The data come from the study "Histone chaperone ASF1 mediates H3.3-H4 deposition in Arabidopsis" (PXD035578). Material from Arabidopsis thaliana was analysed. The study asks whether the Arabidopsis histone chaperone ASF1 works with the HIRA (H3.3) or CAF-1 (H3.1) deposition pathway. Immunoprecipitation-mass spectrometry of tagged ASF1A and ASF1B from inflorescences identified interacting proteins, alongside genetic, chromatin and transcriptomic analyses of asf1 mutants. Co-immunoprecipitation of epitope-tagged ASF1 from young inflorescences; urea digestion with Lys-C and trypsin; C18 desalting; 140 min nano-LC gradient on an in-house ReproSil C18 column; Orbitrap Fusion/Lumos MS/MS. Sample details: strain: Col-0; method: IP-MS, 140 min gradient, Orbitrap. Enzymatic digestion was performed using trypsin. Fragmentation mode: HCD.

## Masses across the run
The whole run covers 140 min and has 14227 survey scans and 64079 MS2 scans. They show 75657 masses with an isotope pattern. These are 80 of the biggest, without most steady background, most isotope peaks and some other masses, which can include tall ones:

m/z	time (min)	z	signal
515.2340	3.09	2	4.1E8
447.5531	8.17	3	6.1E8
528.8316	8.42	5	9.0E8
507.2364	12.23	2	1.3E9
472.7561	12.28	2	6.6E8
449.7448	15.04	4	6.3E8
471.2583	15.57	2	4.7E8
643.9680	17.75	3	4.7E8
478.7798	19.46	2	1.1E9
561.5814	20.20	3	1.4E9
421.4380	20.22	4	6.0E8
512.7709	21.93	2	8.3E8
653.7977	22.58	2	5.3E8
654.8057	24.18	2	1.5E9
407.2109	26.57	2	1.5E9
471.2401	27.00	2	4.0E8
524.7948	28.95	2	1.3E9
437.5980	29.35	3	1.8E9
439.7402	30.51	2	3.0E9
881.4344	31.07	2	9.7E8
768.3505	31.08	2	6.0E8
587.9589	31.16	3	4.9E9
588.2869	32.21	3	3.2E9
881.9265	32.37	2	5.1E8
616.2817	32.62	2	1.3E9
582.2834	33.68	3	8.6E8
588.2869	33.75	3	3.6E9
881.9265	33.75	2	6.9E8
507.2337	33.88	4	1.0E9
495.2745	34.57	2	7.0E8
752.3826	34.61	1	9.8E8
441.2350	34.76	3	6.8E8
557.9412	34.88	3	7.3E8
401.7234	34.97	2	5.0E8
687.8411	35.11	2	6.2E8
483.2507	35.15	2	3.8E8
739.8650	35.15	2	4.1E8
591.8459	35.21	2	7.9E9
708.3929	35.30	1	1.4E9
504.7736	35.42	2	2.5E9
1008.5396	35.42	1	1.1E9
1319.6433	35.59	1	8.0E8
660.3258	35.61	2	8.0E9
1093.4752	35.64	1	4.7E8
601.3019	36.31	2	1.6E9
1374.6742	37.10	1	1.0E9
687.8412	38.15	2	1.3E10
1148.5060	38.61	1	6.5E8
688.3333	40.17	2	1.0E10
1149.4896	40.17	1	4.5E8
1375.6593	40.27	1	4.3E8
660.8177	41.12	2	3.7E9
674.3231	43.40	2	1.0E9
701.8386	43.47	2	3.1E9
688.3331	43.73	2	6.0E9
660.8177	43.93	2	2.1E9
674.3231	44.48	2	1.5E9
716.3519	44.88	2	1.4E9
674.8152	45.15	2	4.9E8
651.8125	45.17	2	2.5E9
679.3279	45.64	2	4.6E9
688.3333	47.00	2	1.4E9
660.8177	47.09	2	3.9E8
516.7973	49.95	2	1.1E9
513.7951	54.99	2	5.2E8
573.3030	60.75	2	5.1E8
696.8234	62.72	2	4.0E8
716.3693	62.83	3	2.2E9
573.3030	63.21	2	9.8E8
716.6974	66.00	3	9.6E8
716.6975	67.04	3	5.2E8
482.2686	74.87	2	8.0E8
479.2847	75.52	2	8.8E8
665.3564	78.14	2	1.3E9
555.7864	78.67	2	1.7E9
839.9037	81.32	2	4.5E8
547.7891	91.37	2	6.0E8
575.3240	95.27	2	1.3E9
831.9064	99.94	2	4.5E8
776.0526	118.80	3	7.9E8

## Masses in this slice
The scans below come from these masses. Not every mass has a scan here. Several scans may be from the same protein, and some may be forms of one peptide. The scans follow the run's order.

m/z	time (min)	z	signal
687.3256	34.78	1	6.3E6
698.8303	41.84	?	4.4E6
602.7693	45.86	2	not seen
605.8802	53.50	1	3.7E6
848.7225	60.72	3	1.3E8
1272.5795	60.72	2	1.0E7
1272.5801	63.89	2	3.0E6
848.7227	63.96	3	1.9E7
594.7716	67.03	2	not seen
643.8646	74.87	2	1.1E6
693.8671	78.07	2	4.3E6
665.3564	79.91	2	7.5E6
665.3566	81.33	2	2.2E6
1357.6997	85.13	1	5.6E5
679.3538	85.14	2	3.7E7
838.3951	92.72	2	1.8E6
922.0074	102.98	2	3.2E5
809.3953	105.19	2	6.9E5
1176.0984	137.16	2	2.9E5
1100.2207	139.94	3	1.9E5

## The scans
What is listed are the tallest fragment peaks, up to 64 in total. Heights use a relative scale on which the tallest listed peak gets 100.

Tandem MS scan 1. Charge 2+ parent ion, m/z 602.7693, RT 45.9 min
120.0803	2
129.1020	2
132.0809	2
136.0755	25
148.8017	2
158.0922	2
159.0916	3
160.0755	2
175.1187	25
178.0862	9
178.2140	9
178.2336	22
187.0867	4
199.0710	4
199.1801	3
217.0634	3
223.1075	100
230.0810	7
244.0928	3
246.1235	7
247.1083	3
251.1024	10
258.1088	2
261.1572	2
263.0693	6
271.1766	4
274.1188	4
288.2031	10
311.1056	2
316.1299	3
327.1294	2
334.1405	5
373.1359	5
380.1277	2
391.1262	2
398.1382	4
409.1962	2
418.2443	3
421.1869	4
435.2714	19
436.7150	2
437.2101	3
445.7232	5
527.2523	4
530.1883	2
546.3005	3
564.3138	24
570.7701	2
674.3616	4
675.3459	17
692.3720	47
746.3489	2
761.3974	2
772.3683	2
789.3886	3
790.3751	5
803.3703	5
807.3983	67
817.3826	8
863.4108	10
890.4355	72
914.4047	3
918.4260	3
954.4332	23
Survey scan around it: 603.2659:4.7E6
Interpreted peaks: 120.0803: imm(F), 136.0755: imm(Y), 158.0922: y1-NH3, 175.1187: y1, 223.1075: a2, 244.0928: internal-DQ, 251.1024: b2, 258.1088: internal-QE, 261.1572: internal-FI, 263.0693: internal-M(ox)D, 271.1766: y2-NH3, 288.2031: y2, 311.1056: internal-YM(ox), 334.1405: b3-CH4SO, 373.1359: internal-DQE, 380.1277: b3-H2O, 391.1262: internal-M(ox)DQ, 398.1382: b3, 418.2443: y3-NH3, 435.2714: y3, 546.3005: y4-H2O, 564.3138: y4, 570.7701: precursor-CH4SO++, 674.3616: y5-H2O, 675.3459: y5-NH3, 692.3720: y5, 789.3886: y6-H2O, 790.3751: y6-NH3, 807.3983: y6, 890.4355: y7-CH4SO, 954.4332: y7
First choice: SYM(ox)DQEFIR - 0.99

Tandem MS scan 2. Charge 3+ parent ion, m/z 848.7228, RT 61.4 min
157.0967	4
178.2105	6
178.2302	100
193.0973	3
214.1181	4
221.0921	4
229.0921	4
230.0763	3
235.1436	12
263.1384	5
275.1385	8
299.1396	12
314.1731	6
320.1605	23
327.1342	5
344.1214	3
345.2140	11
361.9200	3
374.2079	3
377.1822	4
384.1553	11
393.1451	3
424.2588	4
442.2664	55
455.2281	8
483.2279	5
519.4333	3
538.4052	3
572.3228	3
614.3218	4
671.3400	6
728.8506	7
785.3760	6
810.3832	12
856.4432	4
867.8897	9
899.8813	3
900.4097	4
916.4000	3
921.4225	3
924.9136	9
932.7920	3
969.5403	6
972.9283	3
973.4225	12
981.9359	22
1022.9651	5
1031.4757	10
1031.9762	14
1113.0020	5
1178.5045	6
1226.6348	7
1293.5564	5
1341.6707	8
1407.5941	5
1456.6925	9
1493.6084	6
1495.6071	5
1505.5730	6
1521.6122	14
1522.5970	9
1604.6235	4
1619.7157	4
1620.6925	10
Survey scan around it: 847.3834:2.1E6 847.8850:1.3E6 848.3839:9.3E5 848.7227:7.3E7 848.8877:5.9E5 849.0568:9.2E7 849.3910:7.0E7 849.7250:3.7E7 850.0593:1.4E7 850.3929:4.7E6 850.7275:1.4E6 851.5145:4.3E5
Interpreted peaks: 157.0967: b2, 193.0973: internal-GY-CO, 214.1181: internal-VN, 221.0921: internal-GY, 229.0921: internal-NN, 230.0763: internal-ND, 235.1436: internal-YV-CO, 263.1384: internal-YV, 299.1396: internal-YY-CO, 320.1605: b3, 327.1342: internal-YY, 344.1214: internal-NND, 345.2140: y3, 377.1822: internal-YVN, 384.1553: internal-GYY, 424.2588: y4-H2O, 442.2664: y4, 455.2281: a4, 483.2279: b4, 671.3400: y11++, 728.8506: y12++, 810.3832: b7, 856.4432: y7, 867.8897: y14++, 916.4000: y15-NH3++, 924.9136: y15++, 969.5403: y8, 972.9283: y16-H2O++, 973.4225: y16-NH3++, 981.9359: y16++, 1022.9651: y17-NH3++, 1031.4757: y17++, 1031.9762: y17++ iso1, 1113.0020: y18++, 1226.6348: y10, 1341.6707: y11, 1456.6925: y12
First choice: VGYYVNNDYDDEQLREEPPTK - 0.99

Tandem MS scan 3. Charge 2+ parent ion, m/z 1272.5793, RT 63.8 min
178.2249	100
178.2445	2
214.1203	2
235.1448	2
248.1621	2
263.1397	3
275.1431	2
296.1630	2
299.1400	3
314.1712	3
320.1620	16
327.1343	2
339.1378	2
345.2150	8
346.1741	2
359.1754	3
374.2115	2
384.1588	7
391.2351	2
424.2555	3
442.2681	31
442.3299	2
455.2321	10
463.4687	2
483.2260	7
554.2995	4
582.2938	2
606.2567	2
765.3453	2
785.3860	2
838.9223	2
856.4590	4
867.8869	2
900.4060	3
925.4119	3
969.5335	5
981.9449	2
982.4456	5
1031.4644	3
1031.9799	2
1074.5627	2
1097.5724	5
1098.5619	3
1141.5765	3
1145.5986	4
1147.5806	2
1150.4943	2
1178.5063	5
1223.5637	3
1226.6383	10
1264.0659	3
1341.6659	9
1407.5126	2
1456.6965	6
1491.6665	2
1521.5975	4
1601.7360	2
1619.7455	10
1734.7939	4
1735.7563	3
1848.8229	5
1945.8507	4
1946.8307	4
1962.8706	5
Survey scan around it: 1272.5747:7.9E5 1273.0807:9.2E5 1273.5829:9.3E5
Same neutral mass as scan 2, at another charge, but 2 min later. The peaks in common include scan 2's y7, y8, y10, y11, y12, y14++, y16++ and y17++.
Interpreted peaks: 248.1621: y2, 296.1630: internal-PPT, 320.1620: b3, 345.2150: y3, 384.1588: internal-GYY, 424.2555: y4-H2O, 442.2681: y4, 455.2321: a4, 483.2260: b4, 554.2995: a5, 582.2938: b5, 856.4590: y7, 867.8869: y14++, 925.4119: b8, 969.5335: y8, 981.9449: y16++, 1031.4644: y17++, 1226.6383: y10, 1264.0659: precursor-NH3++, 1341.6659: y11, 1456.6965: y12, 1601.7360: y13-H2O, 1619.7455: y13, 1734.7939: y14, 1848.8229: y15, 1945.8507: y16-NH3, 1962.8706: y16
First choice: VGYYVNNDYDDEQLREEPPTK - 0.99

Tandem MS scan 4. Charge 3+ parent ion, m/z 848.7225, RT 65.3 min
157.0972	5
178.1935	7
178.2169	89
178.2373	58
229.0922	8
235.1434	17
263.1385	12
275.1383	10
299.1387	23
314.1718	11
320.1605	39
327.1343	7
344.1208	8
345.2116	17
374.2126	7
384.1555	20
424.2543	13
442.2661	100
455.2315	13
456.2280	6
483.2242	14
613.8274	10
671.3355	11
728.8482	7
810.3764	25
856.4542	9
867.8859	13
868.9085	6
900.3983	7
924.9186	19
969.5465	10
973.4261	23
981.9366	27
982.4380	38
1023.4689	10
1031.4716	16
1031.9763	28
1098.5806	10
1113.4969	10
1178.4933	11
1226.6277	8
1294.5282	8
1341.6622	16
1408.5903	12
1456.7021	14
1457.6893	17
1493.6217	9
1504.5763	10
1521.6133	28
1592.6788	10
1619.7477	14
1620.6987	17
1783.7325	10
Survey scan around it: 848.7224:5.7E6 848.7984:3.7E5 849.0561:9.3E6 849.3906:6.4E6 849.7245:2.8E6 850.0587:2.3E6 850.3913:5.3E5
Same precursor as scan 2, but 4 min later. Recurring here: scan 2's y11, y11++, y12, y12++, y14++, y15++, y16++ and y17++.
Interpreted peaks: 157.0972: b2, 229.0922: internal-NN, 235.1434: internal-YV-CO, 263.1385: internal-YV, 299.1387: internal-YY-CO, 320.1605: b3, 327.1343: internal-YY, 344.1208: internal-NND, 345.2116: y3, 384.1555: internal-GYY, 424.2543: y4-H2O, 442.2661: y4, 455.2315: a4, 483.2242: b4, 613.8274: y10++, 671.3355: y11++, 728.8482: y12++, 810.3764: b7, 856.4542: y7, 867.8859: y14++, 924.9186: y15++, 969.5465: y8, 973.4261: y16-NH3++, 981.9366: y16++, 982.4380: y16++ iso1, 1031.4716: y17++, 1031.9763: y17++ iso1, 1226.6277: y10, 1341.6622: y11, 1456.7021: y12, 1619.7477: y13
First choice: VGYYVNNDYDDEQLREEPPTK - 0.99

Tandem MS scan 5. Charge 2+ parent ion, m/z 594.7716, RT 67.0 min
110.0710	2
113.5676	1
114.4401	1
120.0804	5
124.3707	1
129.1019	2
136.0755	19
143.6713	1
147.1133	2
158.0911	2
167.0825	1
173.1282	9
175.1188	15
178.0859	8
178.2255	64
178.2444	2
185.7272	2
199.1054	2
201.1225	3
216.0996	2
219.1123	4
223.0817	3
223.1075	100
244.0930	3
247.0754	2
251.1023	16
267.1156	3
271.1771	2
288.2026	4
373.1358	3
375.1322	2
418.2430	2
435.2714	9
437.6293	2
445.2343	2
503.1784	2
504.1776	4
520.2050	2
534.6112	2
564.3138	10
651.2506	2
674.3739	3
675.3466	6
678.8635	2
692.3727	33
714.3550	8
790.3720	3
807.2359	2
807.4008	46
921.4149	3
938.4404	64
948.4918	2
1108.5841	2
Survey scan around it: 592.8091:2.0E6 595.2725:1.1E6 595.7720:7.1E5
Compared with scan 1, the neutral mass is about 16.00 Da lighter. Shared peaks include that scan's b2, y1, y2, y3, y4, y5 and y6. Moved by the same mass: scan 1's y7 to 938.4404.
Interpreted peaks: 120.0804: imm(F), 136.0755: imm(Y), 158.0911: y1-NH3, 175.1188: y1, 216.0996: internal-DQ-CO, 223.1075: a2, 244.0930: internal-DQ, 247.0754: internal-MD, 251.1023: b2, 271.1771: y2-NH3, 288.2026: y2, 373.1358: internal-DQE, 375.1322: internal-MDQ, 418.2430: y3-NH3, 435.2714: y3, 504.1776: internal-MDQE, 520.2050: internal-DQEF, 564.3138: y4, 675.3466: y5-NH3, 692.3727: y5, 790.3720: y6-NH3, 807.4008: y6, 921.4149: y7-NH3, 938.4404: y7
First choice: SYMDQEFIR - 0.99

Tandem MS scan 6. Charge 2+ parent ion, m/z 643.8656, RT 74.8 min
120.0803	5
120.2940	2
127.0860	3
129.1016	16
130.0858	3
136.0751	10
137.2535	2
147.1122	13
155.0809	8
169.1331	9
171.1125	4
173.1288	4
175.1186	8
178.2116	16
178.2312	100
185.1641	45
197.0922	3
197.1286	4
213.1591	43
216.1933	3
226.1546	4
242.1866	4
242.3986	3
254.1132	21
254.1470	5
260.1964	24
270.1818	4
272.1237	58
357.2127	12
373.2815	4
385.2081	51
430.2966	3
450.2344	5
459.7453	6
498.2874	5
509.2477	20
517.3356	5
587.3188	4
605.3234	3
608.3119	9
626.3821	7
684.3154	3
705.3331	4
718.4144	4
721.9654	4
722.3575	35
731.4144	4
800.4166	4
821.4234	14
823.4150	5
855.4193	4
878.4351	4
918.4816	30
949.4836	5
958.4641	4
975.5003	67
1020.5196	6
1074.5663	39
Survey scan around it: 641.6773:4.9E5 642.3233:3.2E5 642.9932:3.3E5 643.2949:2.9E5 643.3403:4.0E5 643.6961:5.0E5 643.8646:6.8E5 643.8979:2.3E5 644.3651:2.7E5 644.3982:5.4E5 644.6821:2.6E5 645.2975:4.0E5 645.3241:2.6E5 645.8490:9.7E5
Interpreted peaks: 127.0860: internal-GP-CO, 136.0751: imm(Y), 155.0809: internal-GP, 169.1331: internal-PV-CO, 175.1186: y1, 185.1641: a2, 197.1286: internal-PV, 213.1591: b2, 270.1818: internal-LVG, 459.7453: y8++, 509.2477: y4, 608.3119: y5, 705.3331: y6-NH3, 722.3575: y6, 821.4234: y7, 918.4816: y8, 958.4641: y9-NH3, 975.5003: y9, 1074.5663: y10
First choice: VLVGPVNVGNYR - 0.99

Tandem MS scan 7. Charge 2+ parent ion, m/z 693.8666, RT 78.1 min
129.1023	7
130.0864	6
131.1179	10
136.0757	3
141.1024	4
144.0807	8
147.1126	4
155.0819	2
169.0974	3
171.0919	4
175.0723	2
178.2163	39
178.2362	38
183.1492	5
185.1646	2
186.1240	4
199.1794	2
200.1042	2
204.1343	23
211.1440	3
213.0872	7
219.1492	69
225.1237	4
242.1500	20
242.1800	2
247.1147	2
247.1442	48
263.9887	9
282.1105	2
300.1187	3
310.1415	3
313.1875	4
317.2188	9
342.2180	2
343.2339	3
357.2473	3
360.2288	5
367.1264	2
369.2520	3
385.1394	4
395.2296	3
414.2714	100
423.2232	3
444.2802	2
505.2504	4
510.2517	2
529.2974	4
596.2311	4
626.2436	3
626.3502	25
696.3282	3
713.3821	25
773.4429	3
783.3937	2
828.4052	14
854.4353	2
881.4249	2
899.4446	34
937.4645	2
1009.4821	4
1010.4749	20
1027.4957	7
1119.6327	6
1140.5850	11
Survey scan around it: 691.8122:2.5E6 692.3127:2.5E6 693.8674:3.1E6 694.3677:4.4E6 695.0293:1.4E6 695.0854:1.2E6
Interpreted peaks: 183.1492: internal-PL-CO, 186.1240: y1-H2O, 200.1042: internal-QA, 204.1343: y1, 211.1440: internal-PL, 213.0872: internal-PD, 219.1492: a2, 242.1500: internal-LQ, 247.1442: b2, 282.1105: internal-DSP-H2O, 300.1187: internal-DSP, 310.1415: internal-PDP, 313.1875: internal-LQA, 317.2188: y2, 342.2180: b3-H2O, 360.2288: b3, 414.2714: y3, 423.2232: internal-PDPL, 505.2504: y9-H2O++, 529.2974: y4, 626.3502: y5, 713.3821: y6, 828.4052: y7, 899.4446: y8, 1010.4749: y9-NH3, 1027.4957: y9, 1140.5850: y10
First choice: FVLQADSPDPLK(cam) - 0.65

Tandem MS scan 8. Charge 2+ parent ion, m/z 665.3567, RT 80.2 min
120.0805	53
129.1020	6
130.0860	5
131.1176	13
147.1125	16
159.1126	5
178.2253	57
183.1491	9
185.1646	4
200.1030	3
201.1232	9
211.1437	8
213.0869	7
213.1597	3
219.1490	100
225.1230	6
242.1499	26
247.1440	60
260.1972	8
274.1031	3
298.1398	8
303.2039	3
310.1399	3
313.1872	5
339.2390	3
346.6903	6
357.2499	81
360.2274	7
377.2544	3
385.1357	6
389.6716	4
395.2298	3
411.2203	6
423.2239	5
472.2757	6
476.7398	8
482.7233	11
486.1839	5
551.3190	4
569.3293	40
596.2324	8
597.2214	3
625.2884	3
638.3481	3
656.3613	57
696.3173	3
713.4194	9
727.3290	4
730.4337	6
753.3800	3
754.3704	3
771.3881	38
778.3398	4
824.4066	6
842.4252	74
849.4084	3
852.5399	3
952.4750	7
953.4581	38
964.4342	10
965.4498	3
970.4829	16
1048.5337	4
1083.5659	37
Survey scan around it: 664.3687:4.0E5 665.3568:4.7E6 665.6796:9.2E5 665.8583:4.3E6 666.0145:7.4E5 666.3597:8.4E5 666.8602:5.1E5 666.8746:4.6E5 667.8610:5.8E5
Interpreted peaks: 120.0805: imm(F), 129.1020: y1-H2O, 130.0860: y1-NH3, 147.1125: y1, 183.1491: internal-PL-CO, 185.1646: internal-VL-CO, 200.1030: internal-QA, 211.1437: internal-PL, 213.0869: internal-PD, 213.1597: internal-VL, 219.1490: a2, 242.1499: internal-LQ, 247.1440: b2, 260.1972: y2, 274.1031: internal-ADS, 310.1399: internal-PDP, 313.1872: internal-LQA, 339.2390: y3-H2O, 357.2499: y3, 360.2274: b3, 423.2239: internal-PDPL, 472.2757: y4, 476.7398: y9-H2O++, 551.3190: y5-H2O, 569.3293: y5, 638.3481: y6-H2O, 656.3613: y6, 753.3800: y7-H2O, 771.3881: y7, 824.4066: y8-H2O, 842.4252: y8, 952.4750: y9-H2O, 953.4581: y9-NH3, 970.4829: y9, 1083.5659: y10
First choice: FVLQADSPDPLK - 0.99

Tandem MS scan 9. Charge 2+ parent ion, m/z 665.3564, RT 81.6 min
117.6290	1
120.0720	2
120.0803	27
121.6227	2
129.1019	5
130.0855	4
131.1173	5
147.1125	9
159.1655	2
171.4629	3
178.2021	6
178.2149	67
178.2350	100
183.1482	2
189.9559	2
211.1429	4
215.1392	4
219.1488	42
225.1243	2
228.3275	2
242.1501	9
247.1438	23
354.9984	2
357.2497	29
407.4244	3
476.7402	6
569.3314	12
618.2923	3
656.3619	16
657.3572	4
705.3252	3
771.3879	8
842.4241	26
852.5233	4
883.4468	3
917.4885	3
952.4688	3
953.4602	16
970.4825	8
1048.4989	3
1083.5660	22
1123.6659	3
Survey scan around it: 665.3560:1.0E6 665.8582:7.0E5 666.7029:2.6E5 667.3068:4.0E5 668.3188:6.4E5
The same precursor as scan 8. The peaks in common include that scan's y1, y3, y5, y6, y7, y8, y9 and y10.
Interpreted peaks: 120.0803: imm(F), 129.1019: y1-H2O, 130.0855: y1-NH3, 147.1125: y1, 183.1482: internal-PL-CO, 211.1429: internal-PL, 219.1488: a2, 242.1501: internal-LQ, 247.1438: b2, 357.2497: y3, 476.7402: y9-H2O++, 569.3314: y5, 656.3619: y6, 771.3879: y7, 842.4241: y8, 952.4688: y9-H2O, 953.4602: y9-NH3, 970.4825: y9, 1083.5660: y10
First choice: FVLQADSPDPLK - 0.99

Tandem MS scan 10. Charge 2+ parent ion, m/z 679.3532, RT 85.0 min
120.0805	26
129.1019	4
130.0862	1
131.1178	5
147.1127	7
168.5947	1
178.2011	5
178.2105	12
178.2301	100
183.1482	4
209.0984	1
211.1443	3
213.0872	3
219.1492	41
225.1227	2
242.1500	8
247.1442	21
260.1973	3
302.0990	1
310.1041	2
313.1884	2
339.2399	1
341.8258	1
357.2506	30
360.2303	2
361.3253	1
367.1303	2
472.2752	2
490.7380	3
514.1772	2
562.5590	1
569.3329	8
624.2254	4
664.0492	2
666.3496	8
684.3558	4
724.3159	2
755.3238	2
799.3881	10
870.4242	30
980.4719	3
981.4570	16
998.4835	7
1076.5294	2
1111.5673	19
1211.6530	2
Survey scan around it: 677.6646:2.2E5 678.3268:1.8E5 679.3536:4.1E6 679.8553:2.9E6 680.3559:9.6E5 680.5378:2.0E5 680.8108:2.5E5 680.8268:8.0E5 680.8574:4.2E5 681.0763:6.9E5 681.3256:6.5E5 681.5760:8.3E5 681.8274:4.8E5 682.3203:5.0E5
Against scan 8, this peptide measures about 27.99 Da heavier. Shared peaks include that scan's b2, b3, y1, y2, y3, y4 and y5. Moved by the same mass: that scan's y6 to 684.3558, y7 to 799.3881, y8 to 870.4242, y9 to 998.4835, y10 to 1111.5673.
Interpreted peaks: 120.0805: imm(F), 129.1019: y1-H2O, 130.0862: y1-NH3, 147.1127: y1, 183.1482: internal-PL-CO, 211.1443: internal-PL, 213.0872: internal-S(fo)P, 219.1492: a2, 242.1500: internal-LQ, 247.1442: b2, 260.1973: y2, 302.0990: internal-ADS(fo), 313.1884: internal-LQA, 339.2399: y3-H2O, 357.2506: y3, 360.2303: b3, 472.2752: y4, 490.7380: y9-H2O++, 569.3329: y5, 666.3496: y6-H2O, 684.3558: y6, 799.3881: y7, 870.4242: y8, 980.4719: y9-H2O, 981.4570: y9-NH3, 998.4835: y9, 1111.5673: y10
First choice: FVLQADS(fo)PDPLK - 0.90

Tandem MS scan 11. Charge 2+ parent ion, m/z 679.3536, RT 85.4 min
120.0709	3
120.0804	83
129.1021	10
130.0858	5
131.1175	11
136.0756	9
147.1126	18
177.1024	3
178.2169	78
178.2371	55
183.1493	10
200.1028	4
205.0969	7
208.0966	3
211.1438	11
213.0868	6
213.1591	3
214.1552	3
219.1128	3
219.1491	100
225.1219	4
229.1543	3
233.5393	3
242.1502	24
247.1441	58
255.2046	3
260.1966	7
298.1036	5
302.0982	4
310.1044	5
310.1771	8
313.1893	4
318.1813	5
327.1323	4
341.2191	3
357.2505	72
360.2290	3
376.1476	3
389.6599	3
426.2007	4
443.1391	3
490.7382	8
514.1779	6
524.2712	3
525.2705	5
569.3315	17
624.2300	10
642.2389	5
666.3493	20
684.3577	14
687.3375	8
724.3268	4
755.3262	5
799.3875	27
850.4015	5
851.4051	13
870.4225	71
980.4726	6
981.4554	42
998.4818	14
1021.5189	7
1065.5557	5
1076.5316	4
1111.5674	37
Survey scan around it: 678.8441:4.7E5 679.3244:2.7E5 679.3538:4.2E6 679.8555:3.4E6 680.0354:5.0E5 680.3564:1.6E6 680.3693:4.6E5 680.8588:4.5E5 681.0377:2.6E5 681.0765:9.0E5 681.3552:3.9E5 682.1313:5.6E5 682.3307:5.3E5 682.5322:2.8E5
Same precursor as scan 10 and at about the same time. Recurring here: scan 10's y2, y3, y5, y6, y7, y8, y9 and y10.
Interpreted peaks: 120.0804: imm(F), 129.1021: y1-H2O, 130.0858: y1-NH3, 147.1126: y1, 183.1493: internal-PL-CO, 200.1028: internal-QA, 211.1438: internal-PL, 213.0868: internal-S(fo)P, 213.1591: internal-VL, 214.1552: internal-LQ-CO, 219.1491: a2, 242.1502: internal-LQ, 247.1441: b2, 260.1966: y2, 302.0982: internal-ADS(fo), 313.1893: internal-LQA, 341.2191: internal-VLQ, 357.2505: y3, 360.2290: b3, 443.1391: internal-DS(fo)PD, 490.7382: y9-H2O++, 569.3315: y5, 666.3493: y6-H2O, 684.3577: y6, 799.3875: y7, 870.4225: y8, 980.4726: y9-H2O, 981.4554: y9-NH3, 998.4818: y9, 1111.5674: y10
First choice: FVLQADS(fo)PDPLK - 0.90

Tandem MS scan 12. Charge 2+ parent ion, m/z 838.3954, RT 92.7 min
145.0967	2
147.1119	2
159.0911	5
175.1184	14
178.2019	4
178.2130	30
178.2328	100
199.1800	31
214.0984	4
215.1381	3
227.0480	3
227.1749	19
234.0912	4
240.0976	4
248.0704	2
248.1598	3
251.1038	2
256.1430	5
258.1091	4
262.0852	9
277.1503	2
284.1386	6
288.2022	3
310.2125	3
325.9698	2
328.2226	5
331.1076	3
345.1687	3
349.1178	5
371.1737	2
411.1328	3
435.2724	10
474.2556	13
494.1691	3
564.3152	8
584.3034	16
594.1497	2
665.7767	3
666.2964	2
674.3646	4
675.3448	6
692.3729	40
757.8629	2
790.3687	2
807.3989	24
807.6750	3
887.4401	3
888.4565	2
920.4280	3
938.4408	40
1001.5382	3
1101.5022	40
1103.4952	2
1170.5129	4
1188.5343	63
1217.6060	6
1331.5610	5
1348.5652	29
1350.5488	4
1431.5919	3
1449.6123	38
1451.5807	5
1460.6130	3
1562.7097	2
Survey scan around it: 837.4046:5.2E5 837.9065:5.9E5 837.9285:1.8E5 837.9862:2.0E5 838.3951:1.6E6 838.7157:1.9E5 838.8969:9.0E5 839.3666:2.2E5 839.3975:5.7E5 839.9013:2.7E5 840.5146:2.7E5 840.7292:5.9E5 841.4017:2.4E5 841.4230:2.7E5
Compared with scan 5, this peptide measures about 487.25 Da heavier. The peaks in common include scan 5's y1, y2, y3, y4, y5, y6 and y7.
Interpreted peaks: 175.1184: y1, 199.1800: a2, 215.1381: internal-LT, 227.1749: b2, 234.0912: internal-TC(cam)-CO, 240.0976: internal-QE-H2O, 248.0704: internal-C(cam)S, 251.1038: internal-SY, 258.1091: internal-QE, 262.0852: internal-TC(cam), 288.2022: y2, 310.2125: b3-H2O, 328.2226: b3, 331.1076: internal-TC(cam)S-H2O, 349.1178: internal-TC(cam)S, 411.1328: internal-C(cam)SY, 435.2724: y3, 564.3152: y4, 665.7767: y10-H2O++, 674.3646: y5-H2O, 675.3448: y5-NH3, 692.3729: y5, 790.3687: y6-NH3, 807.3989: y6, 920.4280: y7-H2O, 938.4408: y7, 1101.5022: y8, 1170.5129: y9-H2O, 1188.5343: y9, 1348.5652: y10, 1431.5919: y11-H2O, 1449.6123: y11, 1562.7097: y12
First choice: LLTC(cam)SYMDQEFIR - 0.99

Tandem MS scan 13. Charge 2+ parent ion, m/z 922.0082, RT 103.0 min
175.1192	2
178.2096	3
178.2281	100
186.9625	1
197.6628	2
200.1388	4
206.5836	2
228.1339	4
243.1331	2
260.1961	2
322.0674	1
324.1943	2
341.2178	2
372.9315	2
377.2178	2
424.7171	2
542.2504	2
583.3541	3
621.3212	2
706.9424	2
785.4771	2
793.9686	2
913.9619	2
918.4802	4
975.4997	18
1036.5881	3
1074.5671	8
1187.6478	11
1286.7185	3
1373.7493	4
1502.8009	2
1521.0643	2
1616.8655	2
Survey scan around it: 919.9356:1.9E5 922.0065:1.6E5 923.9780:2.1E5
Compared with scan 6, this peptide measures about 556.29 Da heavier. Shared peaks include that scan's y1, y8, y9 and y10.
Interpreted peaks: 175.1192: y1, 200.1388: a2, 228.1339: b2, 324.1943: b3-NH3, 341.2178: b3, 918.4802: y8, 975.4997: y9, 1074.5671: y10, 1187.6478: y11, 1286.7185: y12, 1373.7493: y13, 1502.8009: y14
First choice: QVLESVLVGPVNVGNYR - 0.99

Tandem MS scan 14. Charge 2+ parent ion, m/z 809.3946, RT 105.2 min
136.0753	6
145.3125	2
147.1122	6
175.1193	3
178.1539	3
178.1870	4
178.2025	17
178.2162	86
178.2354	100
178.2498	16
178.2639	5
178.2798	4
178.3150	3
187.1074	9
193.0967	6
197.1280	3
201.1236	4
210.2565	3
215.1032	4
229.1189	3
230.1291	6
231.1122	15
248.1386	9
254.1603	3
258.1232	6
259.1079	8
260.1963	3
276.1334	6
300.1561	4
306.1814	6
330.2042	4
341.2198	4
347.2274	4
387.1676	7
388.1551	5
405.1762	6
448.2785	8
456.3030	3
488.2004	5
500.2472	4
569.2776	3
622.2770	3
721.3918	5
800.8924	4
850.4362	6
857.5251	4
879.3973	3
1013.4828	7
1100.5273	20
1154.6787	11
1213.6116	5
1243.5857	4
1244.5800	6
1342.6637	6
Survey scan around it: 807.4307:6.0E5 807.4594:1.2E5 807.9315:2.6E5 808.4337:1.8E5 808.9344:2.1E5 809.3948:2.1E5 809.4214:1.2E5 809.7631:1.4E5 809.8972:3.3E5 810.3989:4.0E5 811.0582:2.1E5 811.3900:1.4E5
Interpreted peaks: 136.0753: imm(Y), 147.1122: y1, 248.1386: a2, 258.1232: b2-H2O, 259.1079: b2-NH3, 260.1963: y2, 276.1334: b2, 330.2042: y3-NH3, 347.2274: y3, 387.1676: b3-H2O, 388.1551: b3-NH3, 405.1762: b3, 448.2785: y4, 500.2472: b4-H2O, 721.3918: y6, 800.8924: precursor-NH3++, 850.4362: y7, 879.3973: b7-H2O, 1013.4828: y8, 1100.5273: y9, 1213.6116: y10, 1342.6637: y11
First choice: QFEISYEC(cam)LTSLK - 0.99

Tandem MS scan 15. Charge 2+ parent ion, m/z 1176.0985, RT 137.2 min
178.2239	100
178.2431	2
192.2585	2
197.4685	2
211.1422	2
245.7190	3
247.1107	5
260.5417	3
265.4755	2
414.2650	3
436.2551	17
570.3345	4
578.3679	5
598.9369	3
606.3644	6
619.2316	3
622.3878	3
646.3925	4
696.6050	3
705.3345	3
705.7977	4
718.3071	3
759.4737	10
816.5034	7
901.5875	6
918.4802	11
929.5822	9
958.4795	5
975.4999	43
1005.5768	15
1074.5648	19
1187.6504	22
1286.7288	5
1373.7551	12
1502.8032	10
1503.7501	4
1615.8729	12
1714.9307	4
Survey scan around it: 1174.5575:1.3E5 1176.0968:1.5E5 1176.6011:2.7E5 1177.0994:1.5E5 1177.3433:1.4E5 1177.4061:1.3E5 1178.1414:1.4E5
Against scan 13, this peptide measures about 508.18 Da heavier. Recurring here: scan 13's y8, y9, y10, y11, y12, y13 and y14.
Interpreted peaks: 619.2316: b5-H2O, 705.3345: y6-NH3, 718.3071: b6-H2O, 918.4802: y8, 958.4795: y9-NH3, 975.4999: y9, 1074.5648: y10, 1187.6504: y11, 1286.7288: y12, 1373.7551: y13, 1502.8032: y14, 1615.8729: y15, 1714.9307: y16
First choice: ETYDQVLESVLVGPVNVGNYR - 0.90

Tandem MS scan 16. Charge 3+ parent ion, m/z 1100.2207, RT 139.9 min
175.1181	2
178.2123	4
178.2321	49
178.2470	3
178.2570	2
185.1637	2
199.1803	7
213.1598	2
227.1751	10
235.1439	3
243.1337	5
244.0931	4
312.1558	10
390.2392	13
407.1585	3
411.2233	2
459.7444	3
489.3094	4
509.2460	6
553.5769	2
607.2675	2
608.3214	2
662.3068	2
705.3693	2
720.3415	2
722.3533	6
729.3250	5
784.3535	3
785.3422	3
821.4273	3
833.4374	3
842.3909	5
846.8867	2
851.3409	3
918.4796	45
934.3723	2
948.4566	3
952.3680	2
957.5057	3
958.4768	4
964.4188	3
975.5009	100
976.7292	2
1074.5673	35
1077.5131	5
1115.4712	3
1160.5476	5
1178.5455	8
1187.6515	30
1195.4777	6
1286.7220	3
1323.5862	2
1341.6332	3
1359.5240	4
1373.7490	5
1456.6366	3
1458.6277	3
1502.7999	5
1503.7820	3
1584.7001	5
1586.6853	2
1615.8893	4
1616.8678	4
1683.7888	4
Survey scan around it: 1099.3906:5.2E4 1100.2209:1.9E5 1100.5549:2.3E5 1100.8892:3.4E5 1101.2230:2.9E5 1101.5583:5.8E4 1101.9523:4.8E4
Compared with scan 15, the neutral mass is about 947.46 Da heavier. The peaks in common include that scan's y8, y9, y10, y11, y12, y13, y14 and y15.
Interpreted peaks: 175.1181: y1, 185.1637: internal-VL-CO, 199.1803: a2, 213.1598: internal-VL, 227.1751: b2, 243.1337: internal-LE, 244.0931: internal-DQ, 390.2392: b3, 407.1585: internal-YDQ, 411.2233: y7++, 459.7444: y8++, 489.3094: b4, 509.2460: y4, 608.3214: y5, 722.3533: y6, 821.4273: y7, 833.4374: b8, 918.4796: y8, 948.4566: b9, 958.4768: y9-NH3, 975.5009: y9, 1074.5673: y10, 1077.5131: b10, 1160.5476: b11-H2O, 1178.5455: b11, 1187.6515: y11, 1286.7220: y12, 1323.5862: b12-H2O, 1341.6332: b12, 1373.7490: y13, 1456.6366: b13, 1502.7999: y14, 1584.7001: b14, 1615.8893: y15, 1683.7888: b15
First choice: LIYVGSAEDETYDQVLESVLVGPVNVGNYR - 0.99

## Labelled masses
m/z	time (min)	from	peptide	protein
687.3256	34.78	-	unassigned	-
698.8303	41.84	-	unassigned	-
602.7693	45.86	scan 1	SYM(ox)DQEFIR	ASF1B
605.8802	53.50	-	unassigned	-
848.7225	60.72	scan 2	VGYYVNNDYDDEQLREEPPTK	ASF1B
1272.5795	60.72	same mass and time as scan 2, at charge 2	VGYYVNNDYDDEQLREEPPTK	ASF1B
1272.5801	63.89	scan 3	VGYYVNNDYDDEQLREEPPTK	ASF1B
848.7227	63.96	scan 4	VGYYVNNDYDDEQLREEPPTK	ASF1B
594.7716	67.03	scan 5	SYMDQEFIR	ASF1B
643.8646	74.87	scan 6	VLVGPVNVGNYR	ASF1B (or a close relative)
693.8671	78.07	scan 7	FVLQADSPDPLK(cam) (uncertain)	ASF1B, if the peptide is right
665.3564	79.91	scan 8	FVLQADSPDPLK	ASF1B
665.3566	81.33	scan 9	FVLQADSPDPLK	ASF1B
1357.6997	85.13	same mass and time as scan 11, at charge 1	FVLQADS(fo)PDPLK	ASF1B
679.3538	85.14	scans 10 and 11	FVLQADS(fo)PDPLK	ASF1B
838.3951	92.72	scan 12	LLTC(cam)SYMDQEFIR	ASF1B
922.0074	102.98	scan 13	QVLESVLVGPVNVGNYR	ASF1B
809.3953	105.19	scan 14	QFEISYEC(cam)LTSLK	ASF1B
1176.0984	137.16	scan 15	ETYDQVLESVLVGPVNVGNYR	ASF1B
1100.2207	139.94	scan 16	LIYVGSAEDETYDQVLESVLVGPVNVGNYR	ASF1B

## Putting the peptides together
- Scans 1, 2, 3, 4, 5, 6, 8, 9, 10, 11, 12, 13, 14, 15 and 16: 9 peptides of Histone chaperone ASF1B (ASF1B, Q9LS09). These scans cover residues 23-35, 42-83 and 96-129 of its 218 residues. 1 of the peptides could also come from a close relative. Scan 7 may belong here too.